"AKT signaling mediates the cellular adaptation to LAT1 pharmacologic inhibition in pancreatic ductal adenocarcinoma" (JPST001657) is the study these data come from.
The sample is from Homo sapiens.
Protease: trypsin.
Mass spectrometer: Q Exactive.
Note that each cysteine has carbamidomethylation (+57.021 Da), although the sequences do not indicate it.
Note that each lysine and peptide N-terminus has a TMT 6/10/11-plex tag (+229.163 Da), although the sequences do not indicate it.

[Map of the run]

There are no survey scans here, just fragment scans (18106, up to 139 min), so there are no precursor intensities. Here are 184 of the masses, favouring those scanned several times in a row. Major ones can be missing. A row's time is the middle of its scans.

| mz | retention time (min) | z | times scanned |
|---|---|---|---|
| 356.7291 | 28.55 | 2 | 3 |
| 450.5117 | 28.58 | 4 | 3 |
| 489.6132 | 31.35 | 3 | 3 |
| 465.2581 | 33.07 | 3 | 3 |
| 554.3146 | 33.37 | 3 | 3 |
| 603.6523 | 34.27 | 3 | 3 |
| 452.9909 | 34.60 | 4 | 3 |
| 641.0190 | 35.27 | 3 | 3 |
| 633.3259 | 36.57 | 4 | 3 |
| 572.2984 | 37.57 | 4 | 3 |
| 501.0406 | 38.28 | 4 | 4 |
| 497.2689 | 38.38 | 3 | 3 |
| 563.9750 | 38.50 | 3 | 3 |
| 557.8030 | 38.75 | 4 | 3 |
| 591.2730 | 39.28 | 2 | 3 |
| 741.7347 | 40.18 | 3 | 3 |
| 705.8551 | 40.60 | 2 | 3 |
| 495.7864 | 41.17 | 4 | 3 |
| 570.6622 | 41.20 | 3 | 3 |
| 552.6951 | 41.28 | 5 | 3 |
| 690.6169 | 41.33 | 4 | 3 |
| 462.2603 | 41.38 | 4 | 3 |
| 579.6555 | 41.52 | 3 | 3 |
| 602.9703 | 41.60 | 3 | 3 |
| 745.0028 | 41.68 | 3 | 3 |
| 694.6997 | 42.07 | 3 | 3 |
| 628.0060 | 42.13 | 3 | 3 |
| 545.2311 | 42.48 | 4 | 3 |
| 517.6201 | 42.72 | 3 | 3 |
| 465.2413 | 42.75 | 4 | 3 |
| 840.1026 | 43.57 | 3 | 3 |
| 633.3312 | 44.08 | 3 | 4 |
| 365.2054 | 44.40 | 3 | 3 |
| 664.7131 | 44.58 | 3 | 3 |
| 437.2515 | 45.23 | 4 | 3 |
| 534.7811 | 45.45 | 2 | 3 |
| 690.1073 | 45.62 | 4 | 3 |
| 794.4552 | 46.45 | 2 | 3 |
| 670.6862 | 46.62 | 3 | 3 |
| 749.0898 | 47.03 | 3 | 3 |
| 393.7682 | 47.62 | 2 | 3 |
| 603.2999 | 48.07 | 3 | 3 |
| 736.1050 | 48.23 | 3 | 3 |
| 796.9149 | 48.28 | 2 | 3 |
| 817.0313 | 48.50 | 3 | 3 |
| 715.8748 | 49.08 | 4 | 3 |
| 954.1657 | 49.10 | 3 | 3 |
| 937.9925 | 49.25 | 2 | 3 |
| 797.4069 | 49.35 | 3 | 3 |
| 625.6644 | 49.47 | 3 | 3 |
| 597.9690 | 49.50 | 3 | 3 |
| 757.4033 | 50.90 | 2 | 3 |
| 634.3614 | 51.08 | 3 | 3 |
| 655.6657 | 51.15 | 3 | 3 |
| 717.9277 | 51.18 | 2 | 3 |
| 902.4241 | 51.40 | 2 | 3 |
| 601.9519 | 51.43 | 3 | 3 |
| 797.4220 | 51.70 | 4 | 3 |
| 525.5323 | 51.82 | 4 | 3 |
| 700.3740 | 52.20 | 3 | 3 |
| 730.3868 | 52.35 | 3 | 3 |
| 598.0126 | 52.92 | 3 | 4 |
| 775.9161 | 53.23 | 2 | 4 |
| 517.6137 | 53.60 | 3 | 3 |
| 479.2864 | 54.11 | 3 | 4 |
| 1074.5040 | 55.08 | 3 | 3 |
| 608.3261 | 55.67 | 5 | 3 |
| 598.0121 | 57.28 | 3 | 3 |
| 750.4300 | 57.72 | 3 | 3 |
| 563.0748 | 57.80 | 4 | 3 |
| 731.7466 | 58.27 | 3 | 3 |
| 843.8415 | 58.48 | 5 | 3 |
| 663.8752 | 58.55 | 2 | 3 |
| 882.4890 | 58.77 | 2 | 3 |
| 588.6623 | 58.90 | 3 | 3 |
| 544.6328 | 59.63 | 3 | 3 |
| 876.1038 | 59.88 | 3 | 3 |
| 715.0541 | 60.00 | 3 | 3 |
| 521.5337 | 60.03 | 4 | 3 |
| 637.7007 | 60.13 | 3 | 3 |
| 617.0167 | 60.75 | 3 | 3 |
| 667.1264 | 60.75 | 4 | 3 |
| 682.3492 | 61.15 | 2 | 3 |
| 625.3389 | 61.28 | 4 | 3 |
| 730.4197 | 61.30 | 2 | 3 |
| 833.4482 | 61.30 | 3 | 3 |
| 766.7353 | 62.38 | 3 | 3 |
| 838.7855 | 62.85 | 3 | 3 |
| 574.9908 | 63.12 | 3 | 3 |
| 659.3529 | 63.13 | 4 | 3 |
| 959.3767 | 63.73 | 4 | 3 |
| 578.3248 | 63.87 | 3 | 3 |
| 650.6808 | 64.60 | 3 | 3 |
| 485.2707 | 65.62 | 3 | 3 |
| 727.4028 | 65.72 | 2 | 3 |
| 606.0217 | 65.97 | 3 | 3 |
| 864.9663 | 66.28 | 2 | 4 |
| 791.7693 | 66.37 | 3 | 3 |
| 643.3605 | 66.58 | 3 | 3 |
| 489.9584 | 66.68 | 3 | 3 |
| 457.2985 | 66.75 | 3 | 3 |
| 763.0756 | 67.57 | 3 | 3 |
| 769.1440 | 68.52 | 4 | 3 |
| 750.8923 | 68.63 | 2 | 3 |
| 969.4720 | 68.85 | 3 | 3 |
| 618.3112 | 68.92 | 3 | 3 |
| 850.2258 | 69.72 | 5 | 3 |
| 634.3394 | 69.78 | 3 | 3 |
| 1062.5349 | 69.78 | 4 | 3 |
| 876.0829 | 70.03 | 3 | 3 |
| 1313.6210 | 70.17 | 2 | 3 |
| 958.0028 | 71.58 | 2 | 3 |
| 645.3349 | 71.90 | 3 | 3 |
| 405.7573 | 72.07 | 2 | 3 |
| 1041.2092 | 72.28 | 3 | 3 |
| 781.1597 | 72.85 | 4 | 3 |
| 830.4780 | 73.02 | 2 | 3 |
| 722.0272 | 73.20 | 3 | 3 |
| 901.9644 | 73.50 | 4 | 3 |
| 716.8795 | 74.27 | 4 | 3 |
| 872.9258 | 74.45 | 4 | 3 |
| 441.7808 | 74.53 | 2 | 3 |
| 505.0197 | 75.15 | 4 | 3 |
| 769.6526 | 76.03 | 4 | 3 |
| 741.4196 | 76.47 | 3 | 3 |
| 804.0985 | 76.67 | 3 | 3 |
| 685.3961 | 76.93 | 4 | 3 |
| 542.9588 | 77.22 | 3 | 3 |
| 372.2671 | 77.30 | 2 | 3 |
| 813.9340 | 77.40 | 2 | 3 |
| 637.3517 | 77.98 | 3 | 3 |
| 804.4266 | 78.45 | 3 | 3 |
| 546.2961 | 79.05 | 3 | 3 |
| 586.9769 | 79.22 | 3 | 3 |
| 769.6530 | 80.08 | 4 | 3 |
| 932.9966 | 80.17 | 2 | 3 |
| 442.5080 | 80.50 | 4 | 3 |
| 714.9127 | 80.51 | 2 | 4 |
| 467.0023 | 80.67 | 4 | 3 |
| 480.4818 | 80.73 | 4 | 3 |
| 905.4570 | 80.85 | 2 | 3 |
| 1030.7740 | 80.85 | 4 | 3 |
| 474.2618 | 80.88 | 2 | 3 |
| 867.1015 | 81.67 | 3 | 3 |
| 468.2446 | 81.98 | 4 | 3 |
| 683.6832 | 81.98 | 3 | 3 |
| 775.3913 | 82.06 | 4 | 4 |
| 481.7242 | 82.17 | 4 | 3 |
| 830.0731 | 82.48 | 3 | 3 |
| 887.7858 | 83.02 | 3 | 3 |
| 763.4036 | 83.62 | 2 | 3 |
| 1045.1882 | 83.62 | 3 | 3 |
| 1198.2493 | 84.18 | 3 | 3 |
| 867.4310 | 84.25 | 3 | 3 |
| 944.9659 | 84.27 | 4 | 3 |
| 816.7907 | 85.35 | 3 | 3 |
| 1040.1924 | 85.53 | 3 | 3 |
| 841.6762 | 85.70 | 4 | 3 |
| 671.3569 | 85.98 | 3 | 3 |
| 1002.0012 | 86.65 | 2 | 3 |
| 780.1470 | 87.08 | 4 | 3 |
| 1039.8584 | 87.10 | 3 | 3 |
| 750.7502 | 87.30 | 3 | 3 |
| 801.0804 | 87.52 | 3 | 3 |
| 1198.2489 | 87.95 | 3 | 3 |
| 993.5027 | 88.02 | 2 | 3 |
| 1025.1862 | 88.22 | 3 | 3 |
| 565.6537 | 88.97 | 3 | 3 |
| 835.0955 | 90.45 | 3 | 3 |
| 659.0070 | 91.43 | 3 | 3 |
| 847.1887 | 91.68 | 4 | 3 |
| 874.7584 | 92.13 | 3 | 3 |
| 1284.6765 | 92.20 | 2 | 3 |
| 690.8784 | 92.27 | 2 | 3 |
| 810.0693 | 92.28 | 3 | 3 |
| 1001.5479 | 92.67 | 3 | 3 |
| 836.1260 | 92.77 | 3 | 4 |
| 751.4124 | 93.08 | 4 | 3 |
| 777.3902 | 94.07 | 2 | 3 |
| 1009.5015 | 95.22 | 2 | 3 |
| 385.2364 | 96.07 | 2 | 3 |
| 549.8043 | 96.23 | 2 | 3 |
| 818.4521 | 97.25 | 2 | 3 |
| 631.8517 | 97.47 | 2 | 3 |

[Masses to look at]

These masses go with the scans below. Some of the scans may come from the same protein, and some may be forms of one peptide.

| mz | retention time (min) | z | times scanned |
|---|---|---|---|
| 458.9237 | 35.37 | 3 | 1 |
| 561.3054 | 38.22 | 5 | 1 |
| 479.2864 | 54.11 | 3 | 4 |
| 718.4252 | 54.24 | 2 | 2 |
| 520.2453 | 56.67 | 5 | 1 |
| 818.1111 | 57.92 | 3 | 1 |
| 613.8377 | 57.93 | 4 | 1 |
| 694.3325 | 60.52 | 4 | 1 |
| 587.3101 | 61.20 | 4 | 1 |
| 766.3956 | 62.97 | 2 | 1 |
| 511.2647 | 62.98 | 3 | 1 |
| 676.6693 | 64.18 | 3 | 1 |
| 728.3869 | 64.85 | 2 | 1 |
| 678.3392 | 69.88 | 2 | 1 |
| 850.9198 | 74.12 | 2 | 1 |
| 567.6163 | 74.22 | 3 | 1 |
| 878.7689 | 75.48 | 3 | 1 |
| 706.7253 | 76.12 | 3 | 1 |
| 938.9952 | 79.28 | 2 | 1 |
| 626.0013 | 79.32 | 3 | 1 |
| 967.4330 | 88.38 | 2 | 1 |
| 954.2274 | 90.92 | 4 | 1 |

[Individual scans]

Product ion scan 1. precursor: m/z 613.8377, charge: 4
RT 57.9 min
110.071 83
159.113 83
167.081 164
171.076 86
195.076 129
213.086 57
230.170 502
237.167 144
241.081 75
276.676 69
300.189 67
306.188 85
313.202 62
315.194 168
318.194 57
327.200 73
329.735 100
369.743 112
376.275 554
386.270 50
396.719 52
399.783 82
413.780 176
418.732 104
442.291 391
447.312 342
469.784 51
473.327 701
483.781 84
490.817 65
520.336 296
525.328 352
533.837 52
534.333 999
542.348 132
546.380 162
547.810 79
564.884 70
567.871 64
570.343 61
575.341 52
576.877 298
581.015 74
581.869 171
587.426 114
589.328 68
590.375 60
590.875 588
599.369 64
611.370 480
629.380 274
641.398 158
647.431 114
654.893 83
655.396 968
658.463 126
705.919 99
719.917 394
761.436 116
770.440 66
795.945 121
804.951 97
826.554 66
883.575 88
Sequences that fit:
1. KAPAGPSLEETSVSS(ph)PK | 95%
Fragment annotation:
b7++: 534.333
b9++: 655.396
y2: 473.327
b8++: 590.875
y1: 376.275
cleaved tag: 230.170
b10++: 719.917
b5++: 442.291
b7-H2O++: 525.328
y4-H3PO4: 629.380
b4++: 413.780
b8-H2O++: 581.869
y4-H3PO4++: 315.194
y2++: 237.167
y3-H3PO4: 542.348
b2: 658.463
b11-H2O++: 761.436
b1: 587.426
b2++: 329.735
b12-H2O++: 804.951
b5: 883.575
b4: 826.554
b11++: 770.440
b6++: 490.817

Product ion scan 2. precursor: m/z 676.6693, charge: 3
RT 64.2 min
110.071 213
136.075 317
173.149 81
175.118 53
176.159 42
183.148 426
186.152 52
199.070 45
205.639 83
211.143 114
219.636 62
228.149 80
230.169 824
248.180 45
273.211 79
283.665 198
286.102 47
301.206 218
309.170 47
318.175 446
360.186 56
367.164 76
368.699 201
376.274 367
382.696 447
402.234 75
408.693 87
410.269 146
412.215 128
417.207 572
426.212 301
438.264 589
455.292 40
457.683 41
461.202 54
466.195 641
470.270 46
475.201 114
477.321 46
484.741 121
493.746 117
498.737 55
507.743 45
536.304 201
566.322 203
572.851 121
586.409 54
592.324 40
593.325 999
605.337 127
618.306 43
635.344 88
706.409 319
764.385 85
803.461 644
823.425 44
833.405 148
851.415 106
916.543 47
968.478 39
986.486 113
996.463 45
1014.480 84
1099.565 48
Sequences that fit:
1. AHQS(ph)ESYLPIGCK | 99%
Fragment annotation:
y3: 593.325
cleaved tag: 230.169
y5: 803.461
b6-H2O++: 466.195
b2: 438.264
b5-H3PO4++: 382.696
b4-H3PO4++: 318.175
int(LP-CO): 183.148
y1: 376.274
y4: 706.409
Imm-Y: 136.075
b6-H3PO4++: 426.212
b1: 301.206
Imm-H: 110.071
b3: 566.322
y2: 536.304
b3++: 283.665
a2: 410.269
int(LP): 211.143
b6++: 475.201
b6-H3PO4: 851.415
b4-H3PO4: 635.344
b5-H3PO4: 764.385
b7-H3PO4: 1014.480
a1: 273.211
b4++: 367.164
y5++: 402.234
b2++: 219.636
y6: 916.543
b7-H3PO4++: 507.743

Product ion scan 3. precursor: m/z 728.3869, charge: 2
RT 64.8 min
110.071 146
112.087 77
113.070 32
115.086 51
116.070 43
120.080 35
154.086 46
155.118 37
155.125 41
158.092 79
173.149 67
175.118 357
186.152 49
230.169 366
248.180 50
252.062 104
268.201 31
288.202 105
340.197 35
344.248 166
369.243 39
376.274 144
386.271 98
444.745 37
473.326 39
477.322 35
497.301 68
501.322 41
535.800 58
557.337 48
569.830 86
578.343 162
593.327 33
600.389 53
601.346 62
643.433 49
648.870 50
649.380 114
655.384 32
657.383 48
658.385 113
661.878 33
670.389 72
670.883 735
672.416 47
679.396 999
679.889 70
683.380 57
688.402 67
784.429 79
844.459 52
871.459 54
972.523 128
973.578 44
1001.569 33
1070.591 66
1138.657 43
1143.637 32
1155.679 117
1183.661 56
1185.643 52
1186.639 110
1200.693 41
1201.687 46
Sequences that fit:
1. RQWTSLS(ph)LR | 99%
Fragment annotation:
p-H3PO4++: 679.396
cleaved tag: 230.169
y1: 175.118
y8-H3PO4: 972.523
y6-H3PO4: 658.385
y2: 288.202
b1: 386.271
b4-NH3: 784.429
y1-NH3: 158.092
Imm-R-NH3: 112.087
b2-NH3: 497.301
b7-H3PO4: 1070.591
b7-H3PO4++: 535.800
b3-NH3: 683.380
b5-NH3: 871.459
y7-H3PO4: 844.459
y5-H3PO4: 557.337
a3: 672.416
a6: 973.578
b5++: 444.745
b6: 1001.569

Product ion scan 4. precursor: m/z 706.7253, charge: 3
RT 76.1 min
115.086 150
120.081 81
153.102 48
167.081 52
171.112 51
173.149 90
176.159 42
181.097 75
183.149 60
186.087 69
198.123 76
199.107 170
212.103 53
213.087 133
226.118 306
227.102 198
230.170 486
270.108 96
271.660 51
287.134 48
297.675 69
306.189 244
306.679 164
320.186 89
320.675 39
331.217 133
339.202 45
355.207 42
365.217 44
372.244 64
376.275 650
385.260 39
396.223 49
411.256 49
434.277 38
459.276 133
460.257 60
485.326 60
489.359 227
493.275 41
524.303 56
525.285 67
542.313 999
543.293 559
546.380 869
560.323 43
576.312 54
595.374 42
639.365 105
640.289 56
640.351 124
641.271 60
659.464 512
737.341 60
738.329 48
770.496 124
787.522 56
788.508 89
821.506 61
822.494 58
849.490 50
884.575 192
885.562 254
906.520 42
Sequences that fit:
1. TQT(ph)PPLGQTPQLGLK via the M+1 peak | 98%
Fragment annotation:
b3-H3PO4: 542.313
y3: 546.380
y1: 376.275
y4: 659.464
cleaved tag: 230.170
int(PQ): 226.118
y2: 489.359
y6: 884.575
int(TP): 199.107
b2: 459.276
b1: 331.217
y5-NH3: 770.496
b4-H3PO4: 639.365
int(PQ-CO): 198.123
int(TP-H2O): 181.097
int(GQ): 186.087
b4: 737.341
b3: 640.289
y5: 787.522
int(LG): 171.112
int(PLGQ): 396.223
int(GQT): 287.134
int(PQL): 339.202
int(PPLG): 365.217
b7-H3PO4: 906.520
int(PPLGQ): 493.275
y6-NH3++: 434.277

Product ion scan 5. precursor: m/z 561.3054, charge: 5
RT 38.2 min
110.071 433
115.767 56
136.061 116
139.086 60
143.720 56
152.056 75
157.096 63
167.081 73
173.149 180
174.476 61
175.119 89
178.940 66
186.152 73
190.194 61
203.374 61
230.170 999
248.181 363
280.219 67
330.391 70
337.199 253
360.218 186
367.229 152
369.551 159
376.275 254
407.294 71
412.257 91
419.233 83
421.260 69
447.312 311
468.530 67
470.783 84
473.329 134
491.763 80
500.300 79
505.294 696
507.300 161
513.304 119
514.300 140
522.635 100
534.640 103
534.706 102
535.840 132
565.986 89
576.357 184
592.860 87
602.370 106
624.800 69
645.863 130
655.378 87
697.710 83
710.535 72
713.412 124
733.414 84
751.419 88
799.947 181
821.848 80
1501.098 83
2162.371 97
Sequences that fit:
1. HSEKS(ph)PPSTENKHEAK | 98%
Fragment annotation:
cleaved tag: 230.170
b5-H3PO4++: 505.294
Imm-H: 110.071
y2: 447.312
y1: 376.275
y3: 576.357
y10++: 799.947
b1: 367.229
y5++: 535.840
b8-H3PO4++: 645.863
y4: 713.412
y11+++: 565.986
y9++: 751.419
y6++: 592.860
b4++: 470.783

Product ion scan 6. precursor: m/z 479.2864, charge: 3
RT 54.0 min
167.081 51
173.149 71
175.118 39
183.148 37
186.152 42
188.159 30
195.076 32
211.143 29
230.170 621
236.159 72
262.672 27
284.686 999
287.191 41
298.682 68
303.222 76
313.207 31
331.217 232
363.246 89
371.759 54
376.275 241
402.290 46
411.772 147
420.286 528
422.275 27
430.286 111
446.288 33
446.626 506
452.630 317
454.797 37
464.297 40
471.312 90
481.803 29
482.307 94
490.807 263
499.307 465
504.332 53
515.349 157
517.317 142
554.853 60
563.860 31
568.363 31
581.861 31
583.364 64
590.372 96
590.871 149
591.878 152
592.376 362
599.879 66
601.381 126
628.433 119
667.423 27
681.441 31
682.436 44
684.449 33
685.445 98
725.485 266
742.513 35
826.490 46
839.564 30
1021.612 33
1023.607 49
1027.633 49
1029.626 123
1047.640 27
Sequences that fit:
1. TVS(ph)PPIRK | 99%
Fragment annotation:
cleaved tag: 230.170
y5++: 420.286
p-H3PO4+++: 446.626
b3-H3PO4: 499.307
y4-NH3: 725.485
y1: 376.275
b1: 331.217
y2-NH3: 515.349
y5-NH3++: 411.772
y3-NH3: 628.433
b2: 430.286
y4-NH3++: 363.246
a1: 303.222
y4++: 371.759
y7-H3PO4++: 504.332
a2: 402.290
int(PPIR): 464.297
y6-H3PO4++: 454.797
y4: 742.513
y5: 839.564
b7-H3PO4++: 481.803

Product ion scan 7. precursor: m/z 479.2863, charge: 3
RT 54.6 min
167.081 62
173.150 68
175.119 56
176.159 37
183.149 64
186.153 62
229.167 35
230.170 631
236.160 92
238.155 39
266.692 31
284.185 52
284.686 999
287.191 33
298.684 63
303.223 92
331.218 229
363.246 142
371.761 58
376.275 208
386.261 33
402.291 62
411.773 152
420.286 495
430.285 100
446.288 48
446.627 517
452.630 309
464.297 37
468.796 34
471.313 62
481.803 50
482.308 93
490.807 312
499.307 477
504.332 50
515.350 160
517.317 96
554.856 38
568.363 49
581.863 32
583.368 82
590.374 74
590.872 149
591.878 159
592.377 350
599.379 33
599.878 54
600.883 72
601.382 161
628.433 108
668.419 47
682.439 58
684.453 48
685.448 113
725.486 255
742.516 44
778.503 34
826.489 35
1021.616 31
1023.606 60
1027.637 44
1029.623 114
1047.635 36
Same precursor as scan 6. The peaks in common include that scan's b1, b2, y1, y4, y4++ and y5++.
Sequences that fit:
1. TVS(ph)PPIRK | 99%
Fragment annotation:
cleaved tag: 230.170
p-H3PO4+++: 446.627
y5++: 420.286
b3-H3PO4: 499.307
y4-NH3: 725.486
b1: 331.218
y1: 376.275
y2-NH3: 515.350
y5-NH3++: 411.773
y4-NH3++: 363.246
y3-NH3: 628.433
b2: 430.285
a1: 303.223
a2: 402.291
y4++: 371.761
y7-H3PO4++: 504.332
b7-H3PO4++: 481.803
y4: 742.516
int(PPIR): 464.297
y2++: 266.692

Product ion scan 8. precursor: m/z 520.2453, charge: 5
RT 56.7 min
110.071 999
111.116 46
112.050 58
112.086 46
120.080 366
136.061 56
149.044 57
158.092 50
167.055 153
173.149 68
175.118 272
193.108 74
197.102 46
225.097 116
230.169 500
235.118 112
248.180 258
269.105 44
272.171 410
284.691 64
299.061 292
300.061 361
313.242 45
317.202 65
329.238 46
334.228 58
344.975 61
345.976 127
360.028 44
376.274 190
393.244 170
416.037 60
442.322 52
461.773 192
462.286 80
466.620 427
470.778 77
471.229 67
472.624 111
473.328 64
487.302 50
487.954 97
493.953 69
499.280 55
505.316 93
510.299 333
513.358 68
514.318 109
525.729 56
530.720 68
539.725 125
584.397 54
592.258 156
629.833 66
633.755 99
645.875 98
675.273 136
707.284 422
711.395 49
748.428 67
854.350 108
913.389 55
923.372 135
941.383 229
Sequences that fit:
1. SCDDFSHMGTLPHSKS(ph)PR | 85%
2. SCDDFSHMGTLPHS(ph)KSPR | 10%
The doubt is over which residue is modified.
Fragment annotation (top candidate):
Imm-H: 110.071
cleaved tag: 230.169
b4: 707.284
y2: 272.171
Imm-F: 120.080
y7-H3PO4++: 510.299
y1: 175.118
b6: 941.383
y6-H3PO4++: 461.773
y5-H3PO4++: 393.244
b3: 592.258
b10-H2O++: 675.273
b6-H2O: 923.372
b7++: 539.725
int(SH): 225.097
int(PH): 235.118
b5: 854.350
b9++: 633.755
y10-H3PO4++: 645.875
b7-H2O++: 530.720
b1: 317.202
a6: 913.389
y1-NH3: 158.092
y11-H3PO4++: 711.395
int(SH-CO): 197.102
Imm-R-NH3: 112.086
int(HM): 269.105

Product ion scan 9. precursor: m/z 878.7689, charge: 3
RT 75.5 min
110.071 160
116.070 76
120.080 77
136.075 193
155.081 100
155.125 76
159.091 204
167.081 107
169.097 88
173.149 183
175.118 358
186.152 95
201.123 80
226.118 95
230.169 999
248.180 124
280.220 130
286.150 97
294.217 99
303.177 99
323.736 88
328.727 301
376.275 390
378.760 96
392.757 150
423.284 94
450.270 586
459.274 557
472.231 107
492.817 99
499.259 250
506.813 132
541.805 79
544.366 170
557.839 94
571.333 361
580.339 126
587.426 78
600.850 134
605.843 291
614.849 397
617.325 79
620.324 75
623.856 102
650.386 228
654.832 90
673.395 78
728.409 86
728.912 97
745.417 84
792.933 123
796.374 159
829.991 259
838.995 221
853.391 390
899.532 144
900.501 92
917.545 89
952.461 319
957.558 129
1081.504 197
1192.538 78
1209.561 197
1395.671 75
Sequences that fit:
1. KS(ph)QDLESVQEVGGSYWQR | 99%
Fragment annotation:
cleaved tag: 230.169
b4-H3PO4++: 450.270
b7-H3PO4++: 614.849
y7: 853.391
b6-H3PO4++: 571.333
y1: 175.118
y8: 952.461
b2-H3PO4++: 328.727
b4++: 499.259
Imm-W: 159.091
y10: 1209.561
y9: 1081.504
Imm-Y: 136.075
y6: 796.374
b3-H3PO4++: 392.757
b4-H3PO4: 899.532
b5-H3PO4++: 506.813
b10-H3PO4++: 792.933
y3-NH3: 472.231
b1++: 294.217
y2: 303.177
y2-NH3: 286.150
b9-H3PO4++ isotope: 728.912
b9-H3PO4++: 728.409
b1: 587.426
y10-NH3: 1192.538
b6++: 620.324
y12: 1395.671

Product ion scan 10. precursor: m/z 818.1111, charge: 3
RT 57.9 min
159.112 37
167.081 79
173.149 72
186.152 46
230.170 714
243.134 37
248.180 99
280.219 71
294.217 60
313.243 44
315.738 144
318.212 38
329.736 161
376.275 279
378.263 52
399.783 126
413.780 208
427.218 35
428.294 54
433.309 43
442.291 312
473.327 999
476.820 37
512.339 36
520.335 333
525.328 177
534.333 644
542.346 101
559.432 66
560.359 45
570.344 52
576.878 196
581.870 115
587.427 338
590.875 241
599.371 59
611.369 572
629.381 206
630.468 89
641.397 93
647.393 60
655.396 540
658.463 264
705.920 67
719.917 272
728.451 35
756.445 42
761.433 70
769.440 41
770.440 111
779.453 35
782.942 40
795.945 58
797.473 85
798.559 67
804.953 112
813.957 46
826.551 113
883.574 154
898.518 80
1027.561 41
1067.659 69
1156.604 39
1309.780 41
Sequences that fit:
1. KAPAGPSLEETSVS(ph)SPK | 30%
2. KAPAGPSLEET(ph)SVSSPK | 25%
3. KAPAGPSLEETS(ph)VSSPK | 20%
4. KAPAGPSLEETSVSS(ph)PK | 10%
The doubt is over which residue is modified.
Fragment annotation (top candidate):
y2: 473.327
cleaved tag: 230.170
b7++: 534.333
b9++: 655.396
b1: 587.427
b5++: 442.291
y1: 376.275
b10++: 719.917
b2: 658.463
b8++: 590.875
b4++: 413.780
y4-H3PO4: 629.381
b7-H2O++: 525.328
b2++: 329.736
b5: 883.574
b8-H2O++: 581.870
b4: 826.551
b12-H2O++: 804.953
b11++: 770.440
y3-H2O: 542.346
a2: 630.468
b11-H2O++: 761.433
b7: 1067.659
a4: 798.559
a1: 559.432
b1++: 294.217
b3++: 378.263
b12++: 813.957
y3: 560.359
b9: 1309.780
int(LE): 243.134
y5-H3PO4: 728.451
int(PSLE): 427.218

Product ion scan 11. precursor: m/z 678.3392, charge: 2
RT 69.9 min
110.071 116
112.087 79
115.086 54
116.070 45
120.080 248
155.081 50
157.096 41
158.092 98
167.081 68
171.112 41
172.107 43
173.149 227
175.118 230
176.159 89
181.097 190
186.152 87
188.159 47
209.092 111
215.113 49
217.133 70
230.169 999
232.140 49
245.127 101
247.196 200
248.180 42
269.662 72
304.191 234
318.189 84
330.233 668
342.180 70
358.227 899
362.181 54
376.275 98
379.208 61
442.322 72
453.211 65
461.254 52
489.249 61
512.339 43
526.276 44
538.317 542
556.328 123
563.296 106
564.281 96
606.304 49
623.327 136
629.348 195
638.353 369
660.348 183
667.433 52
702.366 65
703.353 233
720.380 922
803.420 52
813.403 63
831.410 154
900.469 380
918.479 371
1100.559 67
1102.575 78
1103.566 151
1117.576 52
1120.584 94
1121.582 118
Sequences that fit:
1. QPT(ph)PPFFGR | 99%
Fragment annotation:
cleaved tag: 230.169
y6: 720.380
b1: 358.227
a1: 330.233
b3-H3PO4: 538.317
y8-H3PO4: 900.469
Imm-F: 120.080
y6-NH3: 703.353
y1: 175.118
p-H3PO4++: 629.348
y5: 623.327
int(PF): 245.127
y1-NH3: 158.092
Imm-R-NH3: 112.087
int(PF-CO): 217.133
int(PPF): 342.180
int(PPFF): 489.249
y3: 379.208
y3-NH3: 362.181
y7-H3PO4: 803.420
y5-NH3: 606.304
y2: 232.140
y2-NH3: 215.113
y4: 526.276

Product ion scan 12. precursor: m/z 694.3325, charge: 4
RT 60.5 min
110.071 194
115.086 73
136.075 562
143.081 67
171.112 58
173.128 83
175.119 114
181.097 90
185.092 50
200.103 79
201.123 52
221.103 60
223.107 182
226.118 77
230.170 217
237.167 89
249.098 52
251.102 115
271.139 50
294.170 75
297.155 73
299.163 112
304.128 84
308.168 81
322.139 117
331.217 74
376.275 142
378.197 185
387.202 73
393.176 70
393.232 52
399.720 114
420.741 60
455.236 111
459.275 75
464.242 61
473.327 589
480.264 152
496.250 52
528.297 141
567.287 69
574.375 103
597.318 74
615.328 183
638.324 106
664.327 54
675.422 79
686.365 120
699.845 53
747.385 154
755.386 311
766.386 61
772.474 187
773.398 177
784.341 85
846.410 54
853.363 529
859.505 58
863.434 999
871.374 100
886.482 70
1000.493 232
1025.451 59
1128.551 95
Sequences that fit:
1. TQS(ph)SASLAASYAAQQHPQAAASYR | 85%
2. TQSS(ph)ASLAASYAAQQHPQAAASYR | 10%
The doubt is over which residue is modified.
Fragment annotation (top candidate):
y8: 863.434
Imm-Y: 136.075
b6-H2O: 853.363
y9: 1000.493
cleaved tag: 230.170
Imm-H: 110.071
b4-H3PO4: 615.328
int(SY-CO): 223.107
b6-H3PO4: 773.398
b3-H3PO4: 528.297
b5-H3PO4: 686.365
int(ASY): 322.139
int(SY): 251.102
y1: 175.119
y6: 638.324
b6: 871.374
y10: 1128.551
b5: 784.341
int(ASY-H2O): 304.128
int(SL-CO): 173.128
int(AQ): 200.103
int(PQ): 226.118
b2: 459.275
b1: 331.217
int(AA-CO): 115.086
int(PQA): 297.155
b7-H3PO4: 886.482
int(AASY): 393.176
y5: 567.287
int(AA): 143.081
y7: 766.386
y12++: 664.327
y8-NH3: 846.410
y13++: 699.845
int(SL): 201.123
y4: 496.250
int(AAQ): 271.139

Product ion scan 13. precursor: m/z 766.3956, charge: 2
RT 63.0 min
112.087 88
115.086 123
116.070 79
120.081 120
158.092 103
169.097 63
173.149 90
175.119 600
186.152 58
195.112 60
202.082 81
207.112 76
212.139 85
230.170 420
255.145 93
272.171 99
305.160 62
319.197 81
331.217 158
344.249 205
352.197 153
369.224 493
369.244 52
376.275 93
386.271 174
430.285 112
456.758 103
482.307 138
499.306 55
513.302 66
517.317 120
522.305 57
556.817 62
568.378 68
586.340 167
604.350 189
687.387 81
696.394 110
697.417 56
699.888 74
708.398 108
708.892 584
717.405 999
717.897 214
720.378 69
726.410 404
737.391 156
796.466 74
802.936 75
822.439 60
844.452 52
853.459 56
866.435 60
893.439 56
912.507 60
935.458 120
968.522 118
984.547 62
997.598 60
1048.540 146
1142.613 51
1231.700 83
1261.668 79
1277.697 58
Sequences that fit:
1. RLS(ph)ESQLSFR | 99%
Fragment annotation:
p-H3PO4++: 717.405
y1: 175.119
cleaved tag: 230.170
b1: 386.271
y6: 737.391
y9-H3PO4: 1048.540
Imm-F: 120.081
y8-H3PO4: 935.458
y1-NH3: 158.092
b6-H3PO4++: 456.758
Imm-R-NH3: 112.087
b3-H3PO4: 568.378
b7-H3PO4++: 513.302
b8-H3PO4++: 556.817
y2-NH3: 305.160
b6-H3PO4: 912.507
y7: 866.435
y4: 522.305
b4-H3PO4: 697.417

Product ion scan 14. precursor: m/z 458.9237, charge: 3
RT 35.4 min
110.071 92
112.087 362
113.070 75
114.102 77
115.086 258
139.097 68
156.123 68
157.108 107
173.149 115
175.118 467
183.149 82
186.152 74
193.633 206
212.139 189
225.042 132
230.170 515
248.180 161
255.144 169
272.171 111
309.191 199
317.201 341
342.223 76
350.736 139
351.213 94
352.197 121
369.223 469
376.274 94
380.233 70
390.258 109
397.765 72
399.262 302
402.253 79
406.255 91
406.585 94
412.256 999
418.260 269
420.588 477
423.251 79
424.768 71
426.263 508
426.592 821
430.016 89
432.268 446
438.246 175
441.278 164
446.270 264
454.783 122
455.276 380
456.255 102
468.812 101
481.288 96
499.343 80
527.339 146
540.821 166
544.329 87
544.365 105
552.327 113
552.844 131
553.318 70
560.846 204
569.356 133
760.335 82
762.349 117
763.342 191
Sequences that fit:
1. SPLRRS(ph)PPR | 99%
Fragment annotation:
cleaved tag: 230.170
p-H3PO4+++: 426.263
y3: 369.223
y1: 175.118
y7-H3PO4++: 432.268
Imm-R-NH3: 112.087
b1: 317.201
y4-H3PO4: 438.246
y2-NH3: 255.144
b3: 527.339
b6-H3PO4++: 454.783
y3-NH3: 352.197
y2: 272.171
y1-H2O: 157.108
y3-H2O: 351.213
a3: 499.343
b4++: 342.223

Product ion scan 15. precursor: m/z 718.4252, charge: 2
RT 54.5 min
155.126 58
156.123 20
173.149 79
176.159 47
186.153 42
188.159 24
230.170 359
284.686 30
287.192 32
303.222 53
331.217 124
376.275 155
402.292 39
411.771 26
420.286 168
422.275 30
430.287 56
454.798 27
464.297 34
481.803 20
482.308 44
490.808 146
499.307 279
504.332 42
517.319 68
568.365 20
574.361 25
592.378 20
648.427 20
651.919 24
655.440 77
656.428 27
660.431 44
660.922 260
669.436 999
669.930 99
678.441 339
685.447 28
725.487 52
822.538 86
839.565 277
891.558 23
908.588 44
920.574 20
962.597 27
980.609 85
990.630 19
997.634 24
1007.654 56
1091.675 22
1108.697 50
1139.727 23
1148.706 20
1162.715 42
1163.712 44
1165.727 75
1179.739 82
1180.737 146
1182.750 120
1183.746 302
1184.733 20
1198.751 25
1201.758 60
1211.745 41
Same neutral mass as scan 7, at another charge and at about the same time. Recurring here: scan 7's b1, b2, y1 and y5++.
Sequences that fit:
1. TVS(ph)PPIRK | 99%
Fragment annotation:
p-H3PO4++: 669.436
cleaved tag: 230.170
b3-H3PO4: 499.307
y5: 839.565
y5++: 420.286
y1: 376.275
b1: 331.217
y5-NH3: 822.538
y7-H3PO4: 1007.654
b2: 430.287
a1: 303.222
y4-NH3: 725.487
y6-H3PO4: 908.588
y7-H3PO4++: 504.332
a2: 402.292
int(PPIR): 464.297
b7-H3PO4: 962.597
y6-H3PO4++: 454.798
y5-NH3++: 411.771
b7-H3PO4++: 481.803

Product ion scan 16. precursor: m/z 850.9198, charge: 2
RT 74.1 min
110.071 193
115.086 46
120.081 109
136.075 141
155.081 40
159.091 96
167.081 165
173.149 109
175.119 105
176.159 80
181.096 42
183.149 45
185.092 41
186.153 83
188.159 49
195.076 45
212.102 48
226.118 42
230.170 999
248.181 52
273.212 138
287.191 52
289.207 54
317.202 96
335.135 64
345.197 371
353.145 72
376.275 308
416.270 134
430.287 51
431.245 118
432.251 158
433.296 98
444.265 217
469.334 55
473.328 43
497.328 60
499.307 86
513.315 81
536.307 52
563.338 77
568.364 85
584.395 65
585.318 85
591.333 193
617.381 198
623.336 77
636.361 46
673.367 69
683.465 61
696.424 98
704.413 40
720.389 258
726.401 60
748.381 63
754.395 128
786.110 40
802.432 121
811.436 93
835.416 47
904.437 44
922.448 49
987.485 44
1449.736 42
Sequences that fit:
1. DVFYYS(ph)PSGK | 80%
2. DVFYY(ph)SPSGK | 20%
The doubt is over which residue is modified.
Fragment annotation (top candidate):
cleaved tag: 230.170
b1: 345.197
y1: 376.275
b2: 444.265
y4: 617.381
b3: 591.333
Imm-Y: 136.075
a2: 416.270
b4: 754.395
Imm-F: 120.081
y2: 433.296
a1: 317.202
a3: 563.338
a4: 726.401

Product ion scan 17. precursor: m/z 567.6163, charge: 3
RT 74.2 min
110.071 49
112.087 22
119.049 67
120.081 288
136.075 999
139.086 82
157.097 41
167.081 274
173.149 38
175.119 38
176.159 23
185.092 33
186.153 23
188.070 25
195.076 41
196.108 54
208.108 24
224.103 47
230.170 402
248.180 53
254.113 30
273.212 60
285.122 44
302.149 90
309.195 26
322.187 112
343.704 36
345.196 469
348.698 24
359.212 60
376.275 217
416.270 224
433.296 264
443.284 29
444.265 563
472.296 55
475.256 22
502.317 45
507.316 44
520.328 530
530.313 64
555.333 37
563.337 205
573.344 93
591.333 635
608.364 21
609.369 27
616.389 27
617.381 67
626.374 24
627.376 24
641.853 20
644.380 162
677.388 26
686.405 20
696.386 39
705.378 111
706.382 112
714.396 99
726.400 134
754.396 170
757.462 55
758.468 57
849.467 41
Sequences that fit:
1. DVFYYS(ph)PSGK | 99%
Fragment annotation:
Imm-Y: 136.075
b3: 591.333
b2: 444.265
y3: 520.328
b1: 345.196
cleaved tag: 230.170
Imm-F: 120.081
int(PS-H2O): 167.081
y2: 433.296
a2: 416.270
y1: 376.275
a3: 563.337
b4: 754.396
a4: 726.400
y4: 617.381
y3-H2O: 502.317
int(PS-CO): 157.097
y6-H3PO4: 849.467
y5-H3PO4++: 343.704
int(PS): 185.092
y4++: 309.195
y5-H3PO4: 686.405

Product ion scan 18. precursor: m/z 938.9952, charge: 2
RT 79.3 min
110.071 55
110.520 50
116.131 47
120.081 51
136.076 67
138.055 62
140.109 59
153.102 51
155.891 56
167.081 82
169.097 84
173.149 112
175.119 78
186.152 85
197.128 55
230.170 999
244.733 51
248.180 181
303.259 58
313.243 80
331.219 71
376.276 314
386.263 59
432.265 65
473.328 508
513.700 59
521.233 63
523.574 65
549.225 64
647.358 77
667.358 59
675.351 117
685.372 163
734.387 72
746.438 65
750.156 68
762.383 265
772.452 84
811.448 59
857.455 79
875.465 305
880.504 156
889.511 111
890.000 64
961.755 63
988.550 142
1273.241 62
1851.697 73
Sequences that fit:
1. TTNESLLTS(ph)FPK via the M+1 peak | 55%
2. TTNESLLT(ph)SFPK via the M+1 peak | 40%
The doubt is over which residue is modified.
Fragment annotation (top candidate):
cleaved tag: 230.170
y2: 473.328
y1: 376.276
b6: 875.465
b5: 762.383
b7: 988.550
b4: 675.351
p-H3PO4++: 889.511
b6-H2O: 857.455
a4: 647.358
a5: 734.387
b1: 331.219
b2: 432.265
Imm-F: 120.081

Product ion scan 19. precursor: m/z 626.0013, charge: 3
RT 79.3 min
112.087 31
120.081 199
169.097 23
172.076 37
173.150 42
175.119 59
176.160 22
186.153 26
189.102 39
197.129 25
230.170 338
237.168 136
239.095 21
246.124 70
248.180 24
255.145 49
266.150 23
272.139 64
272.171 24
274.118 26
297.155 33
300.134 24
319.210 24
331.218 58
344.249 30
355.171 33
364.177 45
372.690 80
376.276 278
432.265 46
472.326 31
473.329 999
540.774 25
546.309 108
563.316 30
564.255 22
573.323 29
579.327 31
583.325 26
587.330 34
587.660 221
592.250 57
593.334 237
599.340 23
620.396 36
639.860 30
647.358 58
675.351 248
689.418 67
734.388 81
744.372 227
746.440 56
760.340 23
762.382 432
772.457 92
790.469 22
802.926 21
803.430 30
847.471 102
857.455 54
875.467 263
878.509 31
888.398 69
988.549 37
Sequences that fit:
1. TTNESLLTS(ph)FPK | 80%
2. TTNESLLT(ph)SFPK | 15%
The doubt is over which residue is modified.
Fragment annotation (top candidate):
y2: 473.329
b5: 762.382
cleaved tag: 230.170
y1: 376.276
b6: 875.467
b4: 675.351
b5-H2O: 744.372
Imm-F: 120.081
y2++: 237.168
b3: 546.309
a6: 847.471
a5: 734.388
y4-H3PO4: 689.418
b1: 331.218
a4: 647.358
b6-H2O: 857.455
b2: 432.265
b7: 988.549
y3: 620.396
y5-H3PO4: 790.469

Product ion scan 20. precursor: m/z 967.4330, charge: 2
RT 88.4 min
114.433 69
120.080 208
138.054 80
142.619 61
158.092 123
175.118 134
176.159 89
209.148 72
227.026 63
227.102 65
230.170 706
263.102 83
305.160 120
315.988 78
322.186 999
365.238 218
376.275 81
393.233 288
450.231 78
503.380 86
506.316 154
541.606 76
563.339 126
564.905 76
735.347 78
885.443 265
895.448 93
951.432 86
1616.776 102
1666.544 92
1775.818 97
Sequences that fit:
1. YLGGS(ph)M(ox)DLSTFDFR | 90%
Fragment annotation:
y2: 322.186
cleaved tag: 230.170
b1: 393.233
y7: 885.443
a1: 365.238
Imm-F: 120.080
b2: 506.316
y1: 175.118
b3: 563.339
y1-NH3: 158.092
y2-NH3: 305.160
int(FD): 263.102

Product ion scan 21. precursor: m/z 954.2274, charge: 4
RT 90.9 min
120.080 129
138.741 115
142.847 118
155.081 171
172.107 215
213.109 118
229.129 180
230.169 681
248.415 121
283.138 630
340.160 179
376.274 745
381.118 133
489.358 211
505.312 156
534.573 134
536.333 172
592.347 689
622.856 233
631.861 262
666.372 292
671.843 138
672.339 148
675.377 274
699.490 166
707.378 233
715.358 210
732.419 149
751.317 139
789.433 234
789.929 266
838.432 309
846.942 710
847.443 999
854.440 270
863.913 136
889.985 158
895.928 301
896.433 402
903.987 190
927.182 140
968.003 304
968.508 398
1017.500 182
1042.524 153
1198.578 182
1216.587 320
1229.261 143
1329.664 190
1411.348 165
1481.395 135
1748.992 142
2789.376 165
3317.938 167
Sequences that fit:
1. KISENS(ph)YSLDDLEIGPGQLSSSTFDSEK | 50%
2. KIS(ph)ENSYSLDDLEIGPGQLSSSTFDSEK | 30%
3. KISENSYS(ph)LDDLEIGPGQLSSSTFDSEK | 5%
The doubt is over which residue is modified.
Fragment annotation (top candidate):
b11-H3PO4++ isotope: 847.443
y1: 376.274
b11-H3PO4++: 846.942
y3: 592.347
cleaved tag: 230.169
int(PGQ): 283.138
b11++ isotope: 896.433
b13-H3PO4++ isotope: 968.508
y9: 1216.587
b13-H3PO4++: 968.003
b11++: 895.928
b8-H3PO4++: 675.377
y5: 854.440
b10-H3PO4++ isotope: 789.929
b7-H3PO4++: 631.861
b10-H3PO4++: 789.433
y4: 707.378
b8-H2O++: 715.358
y10: 1329.664
y9-H2O: 1198.578
int(GPGQ): 340.160
int(GP): 155.081
y2: 505.312
y7: 1042.524
b7-NH3++: 672.339
b7-H2O++: 671.843
Imm-F: 120.080

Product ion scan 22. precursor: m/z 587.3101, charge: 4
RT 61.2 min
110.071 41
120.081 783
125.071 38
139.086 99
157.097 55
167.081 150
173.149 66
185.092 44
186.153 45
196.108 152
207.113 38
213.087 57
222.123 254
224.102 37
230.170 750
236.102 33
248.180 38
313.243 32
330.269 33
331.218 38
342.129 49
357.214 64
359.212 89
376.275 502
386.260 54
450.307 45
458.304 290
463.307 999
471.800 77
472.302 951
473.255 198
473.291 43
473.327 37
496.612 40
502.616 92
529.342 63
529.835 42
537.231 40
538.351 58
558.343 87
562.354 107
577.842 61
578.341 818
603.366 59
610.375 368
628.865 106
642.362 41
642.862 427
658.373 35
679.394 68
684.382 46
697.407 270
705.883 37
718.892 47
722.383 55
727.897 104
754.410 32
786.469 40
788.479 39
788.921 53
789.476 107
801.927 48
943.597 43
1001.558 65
Sequences that fit:
1. ENIKPNET(ph)SPSFSK via the M+1 peak | 90%
Fragment annotation:
y2: 463.307
b4++: 472.302
Imm-F: 120.081
cleaved tag: 230.170
y1: 376.275
y3: 610.375
y4: 697.407
b2: 473.255
int(SP-H2O): 167.081
b1: 359.212
a3: 558.343
y4-H2O: 679.394
int(SP-CO): 157.097
int(SP): 185.092
b4: 943.597
a1: 331.218

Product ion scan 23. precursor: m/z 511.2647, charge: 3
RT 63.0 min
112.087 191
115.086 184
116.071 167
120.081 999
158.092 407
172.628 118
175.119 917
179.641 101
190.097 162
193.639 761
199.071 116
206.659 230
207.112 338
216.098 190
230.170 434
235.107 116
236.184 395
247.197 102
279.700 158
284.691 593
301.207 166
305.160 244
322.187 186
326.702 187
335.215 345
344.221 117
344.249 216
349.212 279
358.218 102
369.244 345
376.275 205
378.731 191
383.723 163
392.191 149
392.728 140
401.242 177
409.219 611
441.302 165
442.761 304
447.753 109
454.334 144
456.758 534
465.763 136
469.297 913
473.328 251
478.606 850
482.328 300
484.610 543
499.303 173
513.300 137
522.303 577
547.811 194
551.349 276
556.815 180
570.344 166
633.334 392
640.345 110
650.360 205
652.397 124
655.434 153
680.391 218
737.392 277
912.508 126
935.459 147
The same neutral mass as scan 13, in a different charge state and at about the same time. The peaks in common include that scan's y1, y4 and y6.
Sequences that fit:
1. RLS(ph)ESQLSFR | 98%
Fragment annotation:
Imm-F: 120.081
y1: 175.119
p-H3PO4+++: 478.606
b1++: 193.639
y3: 409.219
b3-H3PO4++: 284.691
y4: 522.303
b6-H3PO4++: 456.758
cleaved tag: 230.170
y1-NH3: 158.092
y5-NH3: 633.334
int(SF-CO): 207.112
b2-NH3: 482.328
b4-H3PO4++: 349.212
y6: 737.392
y2-NH3: 305.160
y5: 650.360
Imm-R-NH3: 112.087
int(SQ): 216.098
y2: 322.187
b8-H3PO4++: 556.815
y3-NH3: 392.191
y8-H3PO4: 935.459
b5-H3PO4++: 392.728
b7-H3PO4++: 513.300
b6-H3PO4: 912.508
int(SF): 235.107

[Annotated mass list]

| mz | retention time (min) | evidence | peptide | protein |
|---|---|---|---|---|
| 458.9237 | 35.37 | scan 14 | SPLRRS(ph)PPR | RBM14 |
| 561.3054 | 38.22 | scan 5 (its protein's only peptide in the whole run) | HSEKS(ph)PPSTENKHEAK | C16orf87 (rests on one peptide) |
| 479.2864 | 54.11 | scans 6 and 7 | TVS(ph)PPIRK | LIMA1 |
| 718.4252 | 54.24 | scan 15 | TVS(ph)PPIRK | LIMA1 |
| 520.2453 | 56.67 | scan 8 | SCDDFSHMGTLPHSKS(ph)PR (site uncertain) | BCAR3 |
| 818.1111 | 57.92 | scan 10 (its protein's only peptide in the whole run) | KAPAGPSLEETSVS(ph)SPK (site uncertain) | HEATR6 (rests on one peptide) |
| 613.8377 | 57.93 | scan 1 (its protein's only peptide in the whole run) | KAPAGPSLEETSVSS(ph)PK | HEATR6 (rests on one peptide) |
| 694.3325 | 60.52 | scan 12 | TQS(ph)SASLAASYAAQQHPQAAASYR (site uncertain) | RBM14 |
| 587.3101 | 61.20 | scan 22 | ENIKPNET(ph)SPSFSK via the M+1 peak | ATXN2 |
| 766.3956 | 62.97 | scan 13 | RLS(ph)ESQLSFR | RBM14 |
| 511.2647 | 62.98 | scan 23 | RLS(ph)ESQLSFR | RBM14 |
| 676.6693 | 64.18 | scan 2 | AHQS(ph)ESYLPIGCK | BCAR3 |
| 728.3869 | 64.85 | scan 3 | RQWTSLS(ph)LR | LIMA1 |
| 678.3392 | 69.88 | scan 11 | QPT(ph)PPFFGR | RBM14 |
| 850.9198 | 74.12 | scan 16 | DVFYYS(ph)PSGK (site uncertain) | MBD3 |
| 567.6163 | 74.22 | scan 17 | DVFYYS(ph)PSGK | MBD3 |
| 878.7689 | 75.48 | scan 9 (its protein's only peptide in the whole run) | KS(ph)QDLESVQEVGGSYWQR | HEATR1 (rests on one peptide) |
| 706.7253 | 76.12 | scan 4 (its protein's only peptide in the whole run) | TQT(ph)PPLGQTPQLGLK via the M+1 peak | EIF4G2 (rests on one peptide) |
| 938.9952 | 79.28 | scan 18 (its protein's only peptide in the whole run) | TTNESLLTS(ph)FPK via the M+1 peak (site uncertain) | RB1CC1 (rests on one peptide) |
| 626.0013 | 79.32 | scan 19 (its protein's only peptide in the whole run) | TTNESLLTS(ph)FPK (site uncertain) | RB1CC1 (rests on one peptide) |
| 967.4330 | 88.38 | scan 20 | YLGGS(ph)M(ox)DLSTFDFR | MBD3 |
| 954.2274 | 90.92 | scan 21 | KISENS(ph)YSLDDLEIGPGQLSSSTFDSEK (site uncertain) | LIMA1 |

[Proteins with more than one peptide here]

- Scans 2 and 8: 2 peptides of Breast cancer anti-estrogen resistance protein 3 (BCAR3, O75815). These scans cover residues 63-80 and 335-347 of its 825 residues.
- Scans 3, 6, 7, 15 and 21: 3 peptides of LIM domain and actin-binding protein 1 (LIMA1, Q9UHB6). These scans cover residues 9-17, 223-250 and 607-614 of its 759 residues.
- Scans 11, 12, 13, 14 and 23: 4 peptides of RNA-binding protein 14 (RBM14, Q96PK6). These scans cover residues 204-212, 215-223, 518-541 and 616-625 of its 669 residues.
- Scans 16, 17 and 20: 2 peptides of Methyl-CpG-binding domain protein 3 (MBD3, O95983). These scans cover residues 32-41 and 52-65 of its 291 residues.